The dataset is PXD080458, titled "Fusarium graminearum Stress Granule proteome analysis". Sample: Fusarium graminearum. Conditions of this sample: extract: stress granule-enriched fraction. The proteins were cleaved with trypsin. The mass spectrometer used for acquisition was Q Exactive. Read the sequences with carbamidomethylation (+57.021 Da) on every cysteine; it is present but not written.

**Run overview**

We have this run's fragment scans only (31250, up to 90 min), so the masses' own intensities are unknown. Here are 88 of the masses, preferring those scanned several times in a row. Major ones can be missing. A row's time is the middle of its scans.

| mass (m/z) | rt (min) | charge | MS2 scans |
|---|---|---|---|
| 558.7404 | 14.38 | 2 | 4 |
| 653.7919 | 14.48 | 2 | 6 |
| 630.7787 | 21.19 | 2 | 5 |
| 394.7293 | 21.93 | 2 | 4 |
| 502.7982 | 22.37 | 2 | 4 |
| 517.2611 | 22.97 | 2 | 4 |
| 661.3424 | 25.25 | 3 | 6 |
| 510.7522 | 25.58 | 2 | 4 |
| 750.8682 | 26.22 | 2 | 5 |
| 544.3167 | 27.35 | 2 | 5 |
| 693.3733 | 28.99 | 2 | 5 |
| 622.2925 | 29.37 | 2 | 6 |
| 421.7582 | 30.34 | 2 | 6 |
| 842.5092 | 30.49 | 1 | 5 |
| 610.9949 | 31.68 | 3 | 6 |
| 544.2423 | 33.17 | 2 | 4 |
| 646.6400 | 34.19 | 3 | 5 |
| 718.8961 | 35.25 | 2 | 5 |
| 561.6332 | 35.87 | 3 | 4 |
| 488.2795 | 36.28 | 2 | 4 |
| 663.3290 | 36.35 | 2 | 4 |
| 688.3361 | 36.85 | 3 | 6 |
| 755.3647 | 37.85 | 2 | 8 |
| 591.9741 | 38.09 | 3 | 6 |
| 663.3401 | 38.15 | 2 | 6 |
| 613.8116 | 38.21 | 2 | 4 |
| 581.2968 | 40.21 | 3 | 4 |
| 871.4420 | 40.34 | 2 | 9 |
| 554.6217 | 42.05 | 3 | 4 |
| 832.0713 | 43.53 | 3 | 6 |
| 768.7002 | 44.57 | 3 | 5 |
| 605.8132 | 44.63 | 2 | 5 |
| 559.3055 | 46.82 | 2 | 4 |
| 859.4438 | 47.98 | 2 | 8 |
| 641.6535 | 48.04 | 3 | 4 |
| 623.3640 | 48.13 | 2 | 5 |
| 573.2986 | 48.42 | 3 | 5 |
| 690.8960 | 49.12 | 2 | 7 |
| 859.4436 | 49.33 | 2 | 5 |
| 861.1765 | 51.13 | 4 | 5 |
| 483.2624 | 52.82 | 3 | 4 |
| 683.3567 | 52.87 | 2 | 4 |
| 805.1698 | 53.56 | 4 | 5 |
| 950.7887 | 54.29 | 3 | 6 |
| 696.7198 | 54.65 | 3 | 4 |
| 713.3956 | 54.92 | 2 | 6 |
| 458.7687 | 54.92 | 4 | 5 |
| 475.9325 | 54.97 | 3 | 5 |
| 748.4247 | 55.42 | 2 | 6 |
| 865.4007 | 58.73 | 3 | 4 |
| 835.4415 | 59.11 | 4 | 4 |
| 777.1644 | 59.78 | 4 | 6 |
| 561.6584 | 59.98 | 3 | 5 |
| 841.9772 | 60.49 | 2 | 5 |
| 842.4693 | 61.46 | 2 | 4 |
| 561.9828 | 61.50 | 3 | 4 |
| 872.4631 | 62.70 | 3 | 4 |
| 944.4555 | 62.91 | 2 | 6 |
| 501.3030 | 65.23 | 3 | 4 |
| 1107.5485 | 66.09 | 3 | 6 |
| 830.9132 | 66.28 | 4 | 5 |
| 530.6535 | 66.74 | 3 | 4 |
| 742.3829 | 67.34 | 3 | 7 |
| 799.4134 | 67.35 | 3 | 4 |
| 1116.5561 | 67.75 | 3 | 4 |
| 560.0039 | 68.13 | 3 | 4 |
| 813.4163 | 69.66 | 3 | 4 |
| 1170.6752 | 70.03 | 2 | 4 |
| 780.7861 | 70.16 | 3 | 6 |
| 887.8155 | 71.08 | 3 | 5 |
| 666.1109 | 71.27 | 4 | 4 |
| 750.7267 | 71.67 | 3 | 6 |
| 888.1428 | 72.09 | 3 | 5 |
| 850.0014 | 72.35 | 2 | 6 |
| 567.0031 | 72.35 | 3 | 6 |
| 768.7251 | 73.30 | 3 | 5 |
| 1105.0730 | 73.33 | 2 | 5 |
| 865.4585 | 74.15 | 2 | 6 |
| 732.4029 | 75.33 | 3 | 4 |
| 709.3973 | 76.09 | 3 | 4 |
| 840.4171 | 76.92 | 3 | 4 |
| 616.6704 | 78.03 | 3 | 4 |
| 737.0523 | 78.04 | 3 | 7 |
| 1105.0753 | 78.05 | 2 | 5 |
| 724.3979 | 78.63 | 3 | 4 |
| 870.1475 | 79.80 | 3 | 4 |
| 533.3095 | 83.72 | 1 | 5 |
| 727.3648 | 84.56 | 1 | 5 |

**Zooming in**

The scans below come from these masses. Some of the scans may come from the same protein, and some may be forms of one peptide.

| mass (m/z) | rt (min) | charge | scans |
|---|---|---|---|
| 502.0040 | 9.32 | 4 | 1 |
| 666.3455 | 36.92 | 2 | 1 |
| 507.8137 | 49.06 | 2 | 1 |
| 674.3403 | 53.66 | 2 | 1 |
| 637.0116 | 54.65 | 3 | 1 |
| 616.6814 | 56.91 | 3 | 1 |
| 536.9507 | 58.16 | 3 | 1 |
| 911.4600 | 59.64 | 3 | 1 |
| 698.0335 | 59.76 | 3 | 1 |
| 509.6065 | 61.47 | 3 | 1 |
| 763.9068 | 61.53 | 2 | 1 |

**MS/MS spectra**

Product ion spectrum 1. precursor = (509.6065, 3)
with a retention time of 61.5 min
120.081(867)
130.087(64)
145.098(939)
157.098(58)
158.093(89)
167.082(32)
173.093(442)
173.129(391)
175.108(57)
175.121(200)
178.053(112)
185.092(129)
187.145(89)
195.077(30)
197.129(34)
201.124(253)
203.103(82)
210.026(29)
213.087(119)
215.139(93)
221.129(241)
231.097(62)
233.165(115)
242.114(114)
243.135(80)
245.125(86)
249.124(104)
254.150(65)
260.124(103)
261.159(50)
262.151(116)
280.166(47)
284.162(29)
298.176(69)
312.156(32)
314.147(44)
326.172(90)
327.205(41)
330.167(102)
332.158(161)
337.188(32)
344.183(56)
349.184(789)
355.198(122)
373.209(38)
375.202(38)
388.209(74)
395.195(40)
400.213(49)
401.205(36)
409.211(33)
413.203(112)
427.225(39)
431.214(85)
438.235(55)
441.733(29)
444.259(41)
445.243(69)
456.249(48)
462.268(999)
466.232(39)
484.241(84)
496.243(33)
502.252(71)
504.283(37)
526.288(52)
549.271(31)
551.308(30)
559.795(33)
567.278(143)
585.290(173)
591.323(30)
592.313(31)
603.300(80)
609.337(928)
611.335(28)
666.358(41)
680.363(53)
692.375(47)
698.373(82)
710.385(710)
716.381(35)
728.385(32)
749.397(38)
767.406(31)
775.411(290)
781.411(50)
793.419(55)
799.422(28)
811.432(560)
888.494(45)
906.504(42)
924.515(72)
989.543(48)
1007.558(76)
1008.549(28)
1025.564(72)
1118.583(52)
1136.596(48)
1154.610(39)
Peak labels: y1+ +R 175.12, y2+ +S 262.15, y3+ +S 349.18, y4+ +L 462.27, y5+ +F 609.34, y6+ +T 710.39, y7+ +T 811.43, y8+ +L 924.52, y9+ +T 1025.56, y10+ +E 1154.61, b2+ +TA 173.09, b3+ +S 260.12, b4+ +L 373.21, b5+ +E 502.25, b6+ +T 603.30, b7+ +L 716.38, y1-NH3+ 158.09, y2-NH3+ 245.13, y3-NH3+ 332.16, y4-H2O+ 444.26, y4-NH3+ 445.24, y5-H2O+ 591.32, y5-NH3+ 592.31, y6-H2O+ 692.38, y7-H2O+ 793.42, y8-H2O+ 906.50, y9-H2O+ 1007.56, y9-H2O++ 504.28, y10-H2O+ 1136.60, b3-H2O+ 242.11, b4-H2O+ 355.20, b5-H2O+ 484.24, b6-H2O+ 585.29, b7-H2O+ 698.37, b8-H2O+ 799.42, a2+ 145.10, SL-CO internal 173.13, TT-CO internal 175.11, TT-H2O internal 185.09, TL-CO internal 187.15, TL-H2O internal 197.13, SL internal 201.12, TT internal 203.10, ET-H2O internal 213.09, TL internal 215.14, TF-CO internal 221.13, ET internal 231.10, FL-CO internal 233.17, LE internal 243.14, TF internal 249.12, FL internal 261.16, SLE-H2O internal 312.16, LET-H2O internal 326.17, SLE internal 330.17, LET internal 344.18, ASLE internal 401.21, SLET internal 431.21, immonium F 120.08
Candidate peptides: {"TASLETLTTFLSSR": "99%"}

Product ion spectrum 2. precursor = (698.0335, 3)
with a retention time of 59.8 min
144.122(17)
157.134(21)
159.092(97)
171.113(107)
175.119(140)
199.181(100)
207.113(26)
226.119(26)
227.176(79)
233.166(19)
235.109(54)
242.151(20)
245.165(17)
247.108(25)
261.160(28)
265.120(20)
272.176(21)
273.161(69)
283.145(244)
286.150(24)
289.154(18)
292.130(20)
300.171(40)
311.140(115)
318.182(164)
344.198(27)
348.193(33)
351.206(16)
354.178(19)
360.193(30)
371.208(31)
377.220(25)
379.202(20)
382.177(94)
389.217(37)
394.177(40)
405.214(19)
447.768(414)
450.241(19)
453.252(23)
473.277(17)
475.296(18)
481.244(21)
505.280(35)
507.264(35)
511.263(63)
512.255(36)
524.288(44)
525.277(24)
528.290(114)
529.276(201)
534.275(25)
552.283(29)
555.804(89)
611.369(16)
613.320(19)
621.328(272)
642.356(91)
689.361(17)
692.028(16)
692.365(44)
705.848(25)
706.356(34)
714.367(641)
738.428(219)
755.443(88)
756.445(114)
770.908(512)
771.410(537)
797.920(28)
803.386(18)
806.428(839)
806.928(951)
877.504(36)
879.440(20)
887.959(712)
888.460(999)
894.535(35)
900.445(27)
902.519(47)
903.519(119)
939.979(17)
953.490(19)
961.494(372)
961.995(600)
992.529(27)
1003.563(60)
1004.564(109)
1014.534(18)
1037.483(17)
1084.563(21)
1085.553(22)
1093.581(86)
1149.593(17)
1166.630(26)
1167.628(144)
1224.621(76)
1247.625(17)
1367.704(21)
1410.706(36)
Peak labels: y1+ +R 175.12, y4+ +PQQ 528.29, y6+ +PL 738.43, y7+ +R 894.54, y7++ 447.77, y8++ +D 505.28, y9++ +T 555.80, y10++ +M 621.33, y11++ +W 714.37, y12++ +L 770.91, y13++ +A 806.43, y14++ +Y 887.96, y15++ +F 961.49, b2+ +GL 171.11, b3+ +F 318.18, b4+ +Y 481.24, b5+ +A 552.28, y2-NH3+ 286.15, y4-NH3+ 511.26, y7-NH3+ 877.50, y8-NH3+ 992.53, y9-NH3+ 1093.58, y10-NH3+ 1224.62, y11-NH3+ 1410.71, y11-NH3++ 705.85, y13-NH3++ 797.92, y14-NH3++ 879.44, b3-H2O+ 300.17, b5-H2O+ 534.28, a4+ 453.25, a5+ 524.29, precursor-H2O+++ 692.03, YA-CO internal 207.11, PQ internal 226.12, LF-CO internal 233.17, YA internal 235.11, LF internal 261.16, FY-CO internal 283.15, FY internal 311.14, YAL internal 348.19, PQQ internal 354.18, ALW internal 371.21, FYA internal 382.18, immonium W 159.09, y12++ 13C 771.41, y13++ 13C 806.93, y14++ 13C 888.46, y15++ 13C 962.00
Candidate peptides: {"GLFYALWMTDRPLPQQR": "99%"}

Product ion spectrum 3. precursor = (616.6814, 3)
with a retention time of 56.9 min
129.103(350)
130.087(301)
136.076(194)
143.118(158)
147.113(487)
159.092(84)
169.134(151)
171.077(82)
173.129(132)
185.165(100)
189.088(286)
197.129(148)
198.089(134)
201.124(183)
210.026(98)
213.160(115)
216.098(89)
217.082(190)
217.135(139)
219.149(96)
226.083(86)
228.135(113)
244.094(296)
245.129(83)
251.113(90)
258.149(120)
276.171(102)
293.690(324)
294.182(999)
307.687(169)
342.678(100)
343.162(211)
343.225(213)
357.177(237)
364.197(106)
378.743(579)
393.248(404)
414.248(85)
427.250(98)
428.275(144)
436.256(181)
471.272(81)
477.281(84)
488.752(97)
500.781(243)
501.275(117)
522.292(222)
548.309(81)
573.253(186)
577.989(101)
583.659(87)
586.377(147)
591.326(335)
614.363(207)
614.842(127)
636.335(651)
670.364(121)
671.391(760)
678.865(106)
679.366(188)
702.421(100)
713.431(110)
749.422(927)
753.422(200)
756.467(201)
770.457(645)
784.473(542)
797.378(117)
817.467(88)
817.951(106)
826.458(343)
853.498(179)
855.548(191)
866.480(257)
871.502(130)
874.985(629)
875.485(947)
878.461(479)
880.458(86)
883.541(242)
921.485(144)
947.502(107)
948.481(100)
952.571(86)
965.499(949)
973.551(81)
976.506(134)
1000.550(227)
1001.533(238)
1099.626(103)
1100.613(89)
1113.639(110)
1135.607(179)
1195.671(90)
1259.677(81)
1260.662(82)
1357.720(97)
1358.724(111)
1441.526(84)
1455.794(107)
Peak labels: y2+ +TR 276.17, y5+ +PQL 614.36, y5++ 307.69, y6+ +G 671.39, y7+ +L 784.47, y15++ 874.99, b2+ +VI 213.16, y11-NH3++ 614.84, y15-NH3++ 866.48, a2+ 185.17, y15++ 13C 875.49
Candidate peptides: {"VIDKFSLFNLGPQLTR": "50%"}

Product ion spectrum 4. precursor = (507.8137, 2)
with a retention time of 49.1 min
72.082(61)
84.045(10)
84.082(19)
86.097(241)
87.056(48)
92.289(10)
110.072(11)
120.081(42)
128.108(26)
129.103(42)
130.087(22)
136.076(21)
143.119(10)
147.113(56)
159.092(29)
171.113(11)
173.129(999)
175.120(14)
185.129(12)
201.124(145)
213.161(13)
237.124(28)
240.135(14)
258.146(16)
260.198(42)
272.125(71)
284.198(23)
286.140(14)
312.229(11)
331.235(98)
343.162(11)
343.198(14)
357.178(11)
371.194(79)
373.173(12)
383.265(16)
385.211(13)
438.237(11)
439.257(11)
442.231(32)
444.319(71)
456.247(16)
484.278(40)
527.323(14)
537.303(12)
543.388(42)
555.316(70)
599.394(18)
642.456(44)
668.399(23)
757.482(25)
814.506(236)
Peak labels: y1+ +K 147.11, y2+ +L 260.20, y3+ +A 331.24, y4+ +I 444.32, y5+ +V 543.39, y6+ +V 642.46, y7+ +D 757.48, y8+ +G 814.51, b2+ +SL 201.12, b3+ +G 258.15, b4+ +D 373.17, y1-H2O+ 129.10, y1-NH3+ 130.09, b3-H2O+ 240.14, a2+ 173.13, LG-CO internal 143.12, LG internal 171.11, IA internal 185.13, VI internal 213.16, GDV internal 272.13, VIA internal 284.20, LGD internal 286.14, VVI internal 312.23, GDVV internal 371.19, VVIA internal 383.27, LGDV internal 385.21, immonium V 72.08, immonium K-NH3 84.08, immonium L/I 86.10
Candidate peptides: {"SLGDVVIALK": "99%"}

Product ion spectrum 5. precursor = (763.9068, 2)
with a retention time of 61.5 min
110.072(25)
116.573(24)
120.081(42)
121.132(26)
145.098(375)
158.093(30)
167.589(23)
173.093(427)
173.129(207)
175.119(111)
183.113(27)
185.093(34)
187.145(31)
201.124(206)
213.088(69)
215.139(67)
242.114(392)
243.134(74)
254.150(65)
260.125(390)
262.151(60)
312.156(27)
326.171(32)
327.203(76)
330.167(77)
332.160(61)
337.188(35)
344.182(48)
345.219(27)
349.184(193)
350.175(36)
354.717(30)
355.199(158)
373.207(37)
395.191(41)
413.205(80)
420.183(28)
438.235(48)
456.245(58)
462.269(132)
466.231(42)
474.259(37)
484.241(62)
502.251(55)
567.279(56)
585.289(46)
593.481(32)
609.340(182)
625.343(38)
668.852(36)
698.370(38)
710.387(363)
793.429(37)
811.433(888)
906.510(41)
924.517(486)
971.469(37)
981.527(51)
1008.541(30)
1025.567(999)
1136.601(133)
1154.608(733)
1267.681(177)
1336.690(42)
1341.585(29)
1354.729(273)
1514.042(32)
The same neutral mass as scan 1, at another charge and at about the same time. Recurring here: that scan's y3+, y4+, y5+, y6+, y7+, y8+, y9+ and y10+.
Peak labels: y1+ +R 175.12, y2+ +S 262.15, y3+ +S 349.18, y4+ +L 462.27, y5+ +F 609.34, y6+ +T 710.39, y7+ +T 811.43, y8+ +L 924.52, y9+ +T 1025.57, y10+ +E 1154.61, y11+ +L 1267.68, y12+ +S 1354.73, b2+ +TA 173.09, b3+ +S 260.13, b4+ +L 373.21, b5+ +E 502.25, y1-NH3+ 158.09, y3-NH3+ 332.16, y7-H2O+ 793.43, y8-H2O+ 906.51, y9-NH3+ 1008.54, y10-H2O+ 1136.60, y11-H2O++ 625.34, y12-H2O++ 668.85, b3-H2O+ 242.11, b4-H2O+ 355.20, b5-H2O+ 484.24, b6-H2O+ 585.29, b7-H2O+ 698.37, a2+ 145.10, a5+ 474.26, SL-CO internal 173.13, SL-H2O internal 183.11, TL-CO internal 187.15, SL internal 201.12, TL internal 215.14, LE internal 243.13, SLE-H2O internal 312.16, LET-H2O internal 326.17, SLE internal 330.17, LET internal 344.18, immonium F 120.08
Candidate peptides: {"TASLETLTTFLSSR": "99%"}

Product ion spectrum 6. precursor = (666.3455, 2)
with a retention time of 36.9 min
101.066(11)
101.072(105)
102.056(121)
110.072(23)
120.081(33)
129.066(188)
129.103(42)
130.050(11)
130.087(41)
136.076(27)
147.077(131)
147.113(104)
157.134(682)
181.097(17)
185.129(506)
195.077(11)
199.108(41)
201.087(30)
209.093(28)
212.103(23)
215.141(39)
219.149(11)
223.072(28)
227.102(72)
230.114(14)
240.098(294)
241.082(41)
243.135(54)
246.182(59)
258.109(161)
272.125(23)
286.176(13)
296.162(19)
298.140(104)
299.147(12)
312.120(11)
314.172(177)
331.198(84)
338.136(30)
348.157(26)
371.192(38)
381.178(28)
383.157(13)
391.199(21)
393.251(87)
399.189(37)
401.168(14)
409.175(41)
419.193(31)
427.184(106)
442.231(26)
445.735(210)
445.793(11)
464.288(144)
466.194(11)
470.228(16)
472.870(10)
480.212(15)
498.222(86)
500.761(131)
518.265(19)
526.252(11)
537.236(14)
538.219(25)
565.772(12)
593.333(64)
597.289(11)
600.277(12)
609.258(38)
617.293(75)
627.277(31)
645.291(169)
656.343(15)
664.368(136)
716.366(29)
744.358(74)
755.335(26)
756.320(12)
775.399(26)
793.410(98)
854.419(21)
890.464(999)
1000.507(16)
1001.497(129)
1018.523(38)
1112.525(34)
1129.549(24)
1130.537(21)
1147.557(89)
Peak labels: y1+ +K 147.11, y2+ +V 246.18, y3+ +F 393.25, y4+ +A 464.29, y5+ +E 593.33, y6+ +A 664.37, y7+ +E 793.41, y8+ +P 890.46, y8++ 445.74, y9+ +Q 1018.52, y10+ +E 1147.56, b2+ +AL 185.13, b3+ +E 314.17, b4+ +Q 442.23, y1-H2O+ 129.10, y1-NH3+ 130.09, y7-H2O+ 775.40, y9-H2O+ 1000.51, y9-NH3+ 1001.50, y9-H2O++ 500.76, y10-H2O+ 1129.55, y10-NH3+ 1130.54, y10-NH3++ 565.77, b3-H2O+ 296.16, a2+ 157.13, a3+ 286.18, PE-CO internal 199.11, EA internal 201.09, PE-H2O internal 209.09, LE-CO internal 215.14, PE internal 227.10, EQ-CO internal 230.11, EQ-H2O internal 240.10, LE internal 243.14, EQ internal 258.11, AEA internal 272.13, PEA internal 298.14, EAF internal 348.16, LEQ internal 371.19, EAEA internal 401.17, AEAF internal 419.19, PEAE internal 427.18, PEAEA internal 498.22, PEAEAF internal 645.29, immonium Q 101.07, immonium E 102.06, immonium F 120.08
Candidate peptides: {"ALEQPEAEAFVK": "99%"}

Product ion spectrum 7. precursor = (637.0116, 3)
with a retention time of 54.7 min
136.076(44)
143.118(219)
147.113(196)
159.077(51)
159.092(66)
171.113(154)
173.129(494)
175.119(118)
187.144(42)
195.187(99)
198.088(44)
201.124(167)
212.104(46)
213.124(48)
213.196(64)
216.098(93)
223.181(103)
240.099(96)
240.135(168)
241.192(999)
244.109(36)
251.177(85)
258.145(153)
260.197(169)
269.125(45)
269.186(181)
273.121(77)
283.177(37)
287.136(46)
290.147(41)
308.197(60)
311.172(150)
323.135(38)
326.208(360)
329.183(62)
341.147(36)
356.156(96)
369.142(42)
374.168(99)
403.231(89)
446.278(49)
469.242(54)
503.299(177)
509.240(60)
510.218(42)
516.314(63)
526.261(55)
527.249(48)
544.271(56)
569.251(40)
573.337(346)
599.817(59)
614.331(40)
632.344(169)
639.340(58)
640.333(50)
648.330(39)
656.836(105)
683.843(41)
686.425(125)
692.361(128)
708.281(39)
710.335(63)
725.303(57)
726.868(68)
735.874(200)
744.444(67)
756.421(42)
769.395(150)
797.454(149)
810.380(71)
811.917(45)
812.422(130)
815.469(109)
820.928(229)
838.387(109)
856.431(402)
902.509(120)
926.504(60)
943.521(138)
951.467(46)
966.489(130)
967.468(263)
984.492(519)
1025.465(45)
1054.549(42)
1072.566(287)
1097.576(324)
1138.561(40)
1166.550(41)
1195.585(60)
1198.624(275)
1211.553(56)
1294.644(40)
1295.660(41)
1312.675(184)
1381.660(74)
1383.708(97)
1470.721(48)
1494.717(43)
Peak labels: none made
Candidate peptides: no reliable match

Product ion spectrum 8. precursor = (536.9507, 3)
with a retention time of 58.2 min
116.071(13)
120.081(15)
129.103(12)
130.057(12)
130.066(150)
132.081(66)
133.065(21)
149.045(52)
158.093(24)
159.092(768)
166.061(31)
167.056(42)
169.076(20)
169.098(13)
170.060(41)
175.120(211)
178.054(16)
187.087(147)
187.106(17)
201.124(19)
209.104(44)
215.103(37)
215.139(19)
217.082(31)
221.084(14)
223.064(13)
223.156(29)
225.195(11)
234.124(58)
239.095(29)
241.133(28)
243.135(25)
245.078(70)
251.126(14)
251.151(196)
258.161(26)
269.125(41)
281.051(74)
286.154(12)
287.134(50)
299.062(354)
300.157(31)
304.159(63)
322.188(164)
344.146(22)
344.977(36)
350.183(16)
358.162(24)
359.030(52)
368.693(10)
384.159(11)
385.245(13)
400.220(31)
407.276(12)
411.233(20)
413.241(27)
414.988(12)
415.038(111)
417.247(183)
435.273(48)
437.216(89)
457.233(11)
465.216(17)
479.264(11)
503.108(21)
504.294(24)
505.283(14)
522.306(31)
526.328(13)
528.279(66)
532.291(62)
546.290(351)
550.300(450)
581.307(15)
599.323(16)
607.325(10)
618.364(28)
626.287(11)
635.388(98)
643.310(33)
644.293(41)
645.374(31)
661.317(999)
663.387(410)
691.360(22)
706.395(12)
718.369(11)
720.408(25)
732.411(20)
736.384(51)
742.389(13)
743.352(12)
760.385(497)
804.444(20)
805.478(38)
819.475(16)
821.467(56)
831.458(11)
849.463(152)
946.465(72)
Peak labels: y1+ +R 175.12, y2+ +E 304.16, y3+ +L 417.25, y4+ +E 546.29, y5+ +D 661.32, y6+ +V 760.39, y7+ +W 946.47, b2+ +LH 251.15, b3+ +A 322.19, b4+ +L 435.27, b5+ +D 550.30, b6+ +I 663.39, b7+ +W 849.46, y1-NH3+ 158.09, y2-H2O+ 286.15, y2-NH3+ 287.13, y3-NH3+ 400.22, y4-H2O+ 528.28, y5-H2O+ 643.31, y5-NH3+ 644.29, y6-NH3+ 743.35, b6-H2O+ 645.37, b7-H2O+ 831.46, a2+ 223.16, a4+ 407.28, a5+ 522.31, a6+ 635.39, a7+ 821.47, VD-CO internal 187.11, HA internal 209.10, VD internal 215.10, EL-CO internal 215.14, DE-CO internal 217.08, EL internal 243.14, DE internal 245.08, ALD internal 300.16, VDE internal 344.15, DEL internal 358.16, ALDI internal 413.24, HALD internal 437.22, VDEL internal 457.23, immonium W 159.09
Candidate peptides: {"LHALDIWVDELER": "99%"}

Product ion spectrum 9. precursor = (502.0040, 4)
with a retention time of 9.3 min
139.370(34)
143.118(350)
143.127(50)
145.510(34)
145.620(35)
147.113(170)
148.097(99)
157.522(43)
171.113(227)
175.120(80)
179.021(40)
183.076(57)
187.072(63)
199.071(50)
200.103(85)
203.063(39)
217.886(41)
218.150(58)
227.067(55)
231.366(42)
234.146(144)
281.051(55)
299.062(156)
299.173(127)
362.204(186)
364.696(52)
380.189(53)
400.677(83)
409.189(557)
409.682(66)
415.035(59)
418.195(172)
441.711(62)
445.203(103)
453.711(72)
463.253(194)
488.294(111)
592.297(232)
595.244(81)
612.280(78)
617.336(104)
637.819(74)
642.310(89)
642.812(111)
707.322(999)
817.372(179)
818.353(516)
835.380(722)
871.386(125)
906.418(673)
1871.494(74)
Peak labels: none made
Candidate peptides: unassigned

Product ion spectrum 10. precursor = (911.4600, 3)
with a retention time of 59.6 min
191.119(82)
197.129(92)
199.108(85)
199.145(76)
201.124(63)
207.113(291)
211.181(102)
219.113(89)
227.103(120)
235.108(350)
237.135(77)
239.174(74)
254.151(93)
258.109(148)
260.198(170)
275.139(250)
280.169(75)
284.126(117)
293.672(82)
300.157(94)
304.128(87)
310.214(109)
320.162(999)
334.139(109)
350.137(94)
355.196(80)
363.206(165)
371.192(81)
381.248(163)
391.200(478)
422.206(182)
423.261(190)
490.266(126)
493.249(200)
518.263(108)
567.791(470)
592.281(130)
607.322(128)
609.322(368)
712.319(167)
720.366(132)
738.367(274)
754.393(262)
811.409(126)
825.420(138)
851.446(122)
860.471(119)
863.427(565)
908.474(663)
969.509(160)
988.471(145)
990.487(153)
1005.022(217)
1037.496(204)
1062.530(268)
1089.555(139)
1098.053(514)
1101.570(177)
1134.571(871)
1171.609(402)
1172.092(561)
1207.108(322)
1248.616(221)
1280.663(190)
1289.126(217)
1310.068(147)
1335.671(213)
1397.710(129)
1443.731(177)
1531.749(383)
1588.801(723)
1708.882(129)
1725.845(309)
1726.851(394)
Peak labels: y2+ +LK 260.20, y3+ +Y 423.26, y5+ +GE 609.32, y6+ +E 738.37, y7+ +L 851.45, y8+ +G 908.47, y10+ +PE 1134.57, y10++ 567.79, y11+ +N 1248.62, y14+ +PVS 1531.75, y15+ +G 1588.80, y16+ +H 1725.85, y16++ 863.43, y18++ +LV 969.51, y19++ +A 1005.02, y21++ +AD 1098.05, y22++ +F 1171.61, y23++ +A 1207.11, b3+ +GVY 320.16, b4+ +A 391.20, b14+ 1397.71, b21++ 1062.53, y6-H2O+ 720.37, y21-NH3++ 1089.56, b13-H2O+ 1280.66, a4+ 363.21, AF-CO internal 191.12, PV internal 197.13, PE-CO internal 199.11, YA-CO internal 207.11, AF internal 219.11, PE internal 227.10, YA internal 235.11, VH internal 237.14, GPV internal 254.15, ADA internal 258.11, PEG internal 284.13, DAL internal 300.16, FAD internal 334.14, GEY internal 350.14, ADAL internal 371.19, y16+ 13C 1726.85
Candidate peptides: {"GVYAFADALVHGPVSNPEGLEGEYLK": "99%"}

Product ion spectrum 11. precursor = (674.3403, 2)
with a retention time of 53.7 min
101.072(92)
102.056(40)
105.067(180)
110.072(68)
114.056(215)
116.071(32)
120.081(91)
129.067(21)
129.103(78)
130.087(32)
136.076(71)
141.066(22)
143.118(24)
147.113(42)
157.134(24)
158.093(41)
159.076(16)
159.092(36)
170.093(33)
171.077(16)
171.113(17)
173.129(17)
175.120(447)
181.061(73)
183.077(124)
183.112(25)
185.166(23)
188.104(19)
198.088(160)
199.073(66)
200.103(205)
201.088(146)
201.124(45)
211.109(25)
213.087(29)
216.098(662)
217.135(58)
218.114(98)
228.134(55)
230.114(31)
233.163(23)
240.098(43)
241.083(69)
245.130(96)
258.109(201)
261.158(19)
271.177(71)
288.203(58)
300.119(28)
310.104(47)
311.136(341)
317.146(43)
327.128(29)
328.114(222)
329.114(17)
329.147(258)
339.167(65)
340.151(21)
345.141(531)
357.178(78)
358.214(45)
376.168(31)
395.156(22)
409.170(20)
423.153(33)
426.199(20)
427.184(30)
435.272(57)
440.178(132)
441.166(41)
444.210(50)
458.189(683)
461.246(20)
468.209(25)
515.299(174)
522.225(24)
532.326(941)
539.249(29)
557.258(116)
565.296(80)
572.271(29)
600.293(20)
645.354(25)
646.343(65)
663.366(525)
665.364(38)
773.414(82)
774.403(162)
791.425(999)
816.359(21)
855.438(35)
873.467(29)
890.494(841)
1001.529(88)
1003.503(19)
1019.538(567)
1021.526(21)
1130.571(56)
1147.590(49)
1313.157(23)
Peak labels: y1+ +R 175.12, y2+ +I 288.20, y3+ +F 435.27, y4+ +P 532.33, y5+ +M 663.37, y6+ +Q 791.43, y7+ +V 890.49, y8+ +E 1019.54, y9+ +Q 1147.59, b1+ +(ac)-A 114.06, b2+ +S 201.09, b3+ +Q 329.15, b4+ +E 458.19, b5+ +V 557.26, b7+ +QM 816.36, y1-NH3+ 158.09, y2-NH3+ 271.18, y4-NH3+ 515.30, y5-NH3+ 646.34, y6-NH3+ 774.40, y7-NH3+ 873.47, y8-H2O+ 1001.53, y9-NH3+ 1130.57, y9-H2O++ 565.30, b2-H2O+ 183.08, b3-H2O+ 311.14, b4-H2O+ 440.18, b4-NH3+ 441.17, b5-H2O+ 539.25, SQ-CO internal 188.10, SQ-H2O internal 198.09, SQ internal 216.10, PF-CO internal 217.14, VQ internal 228.13, QE-CO internal 230.11, QE-H2O internal 240.10, PF internal 245.13, QE internal 258.11, FI internal 261.16, SQE-H2O internal 327.13, QEV-H2O internal 339.17, SQE internal 345.14, QEV internal 357.18, PFI internal 358.21, MPF internal 376.17, SQEV internal 444.21, immonium Q 101.07, immonium E 102.06, immonium F 120.08
Candidate peptides: {"(ac)-ASQEVQMPFIR": "99%"}

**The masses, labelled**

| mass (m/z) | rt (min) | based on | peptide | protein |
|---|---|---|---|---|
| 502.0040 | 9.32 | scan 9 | unlabelled | - |
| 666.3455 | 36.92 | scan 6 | ALEQPEAEAFVK | Uncharacterized protein (A0A2H3GB68) |
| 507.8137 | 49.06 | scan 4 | SLGDVVIALK | Uncharacterized protein (A0A2H3GB68) |
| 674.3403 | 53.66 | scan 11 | (ac)-ASQEVQMPFIR | Uncharacterized protein (A0A2H3GB68) |
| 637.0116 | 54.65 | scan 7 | unlabelled | - |
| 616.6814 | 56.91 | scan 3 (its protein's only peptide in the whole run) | VIDKFSLFNLGPQLTR (uncertain) | Heterokaryon incompatibility domain-containing protein (A0A2H3GR86), if the peptide is right (rests on one peptide) |
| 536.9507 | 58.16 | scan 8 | LHALDIWVDELER | Uncharacterized protein (A0A2H3GB68) |
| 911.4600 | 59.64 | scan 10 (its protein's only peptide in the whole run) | GVYAFADALVHGPVSNPEGLEGEYLK | ERG27 (rests on one peptide) |
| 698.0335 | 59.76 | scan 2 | GLFYALWMTDRPLPQQR | Uncharacterized protein (A0A2H3GB68) |
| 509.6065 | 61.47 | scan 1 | TASLETLTTFLSSR | Uncharacterized protein (A0A2H3GB68) |
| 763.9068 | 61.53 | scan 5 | TASLETLTTFLSSR | Uncharacterized protein (A0A2H3GB68) |

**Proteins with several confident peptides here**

- Scans 1, 2, 4, 5, 6, 8 and 11: 6 peptides of Uncharacterized protein (MDCFG202_LOCUS389499, A0A2H3GB68, Gibberella zeae). These scans cover residues 2-12, 23-36, 50-66, 161-173 and 176-197 of its 239 residues.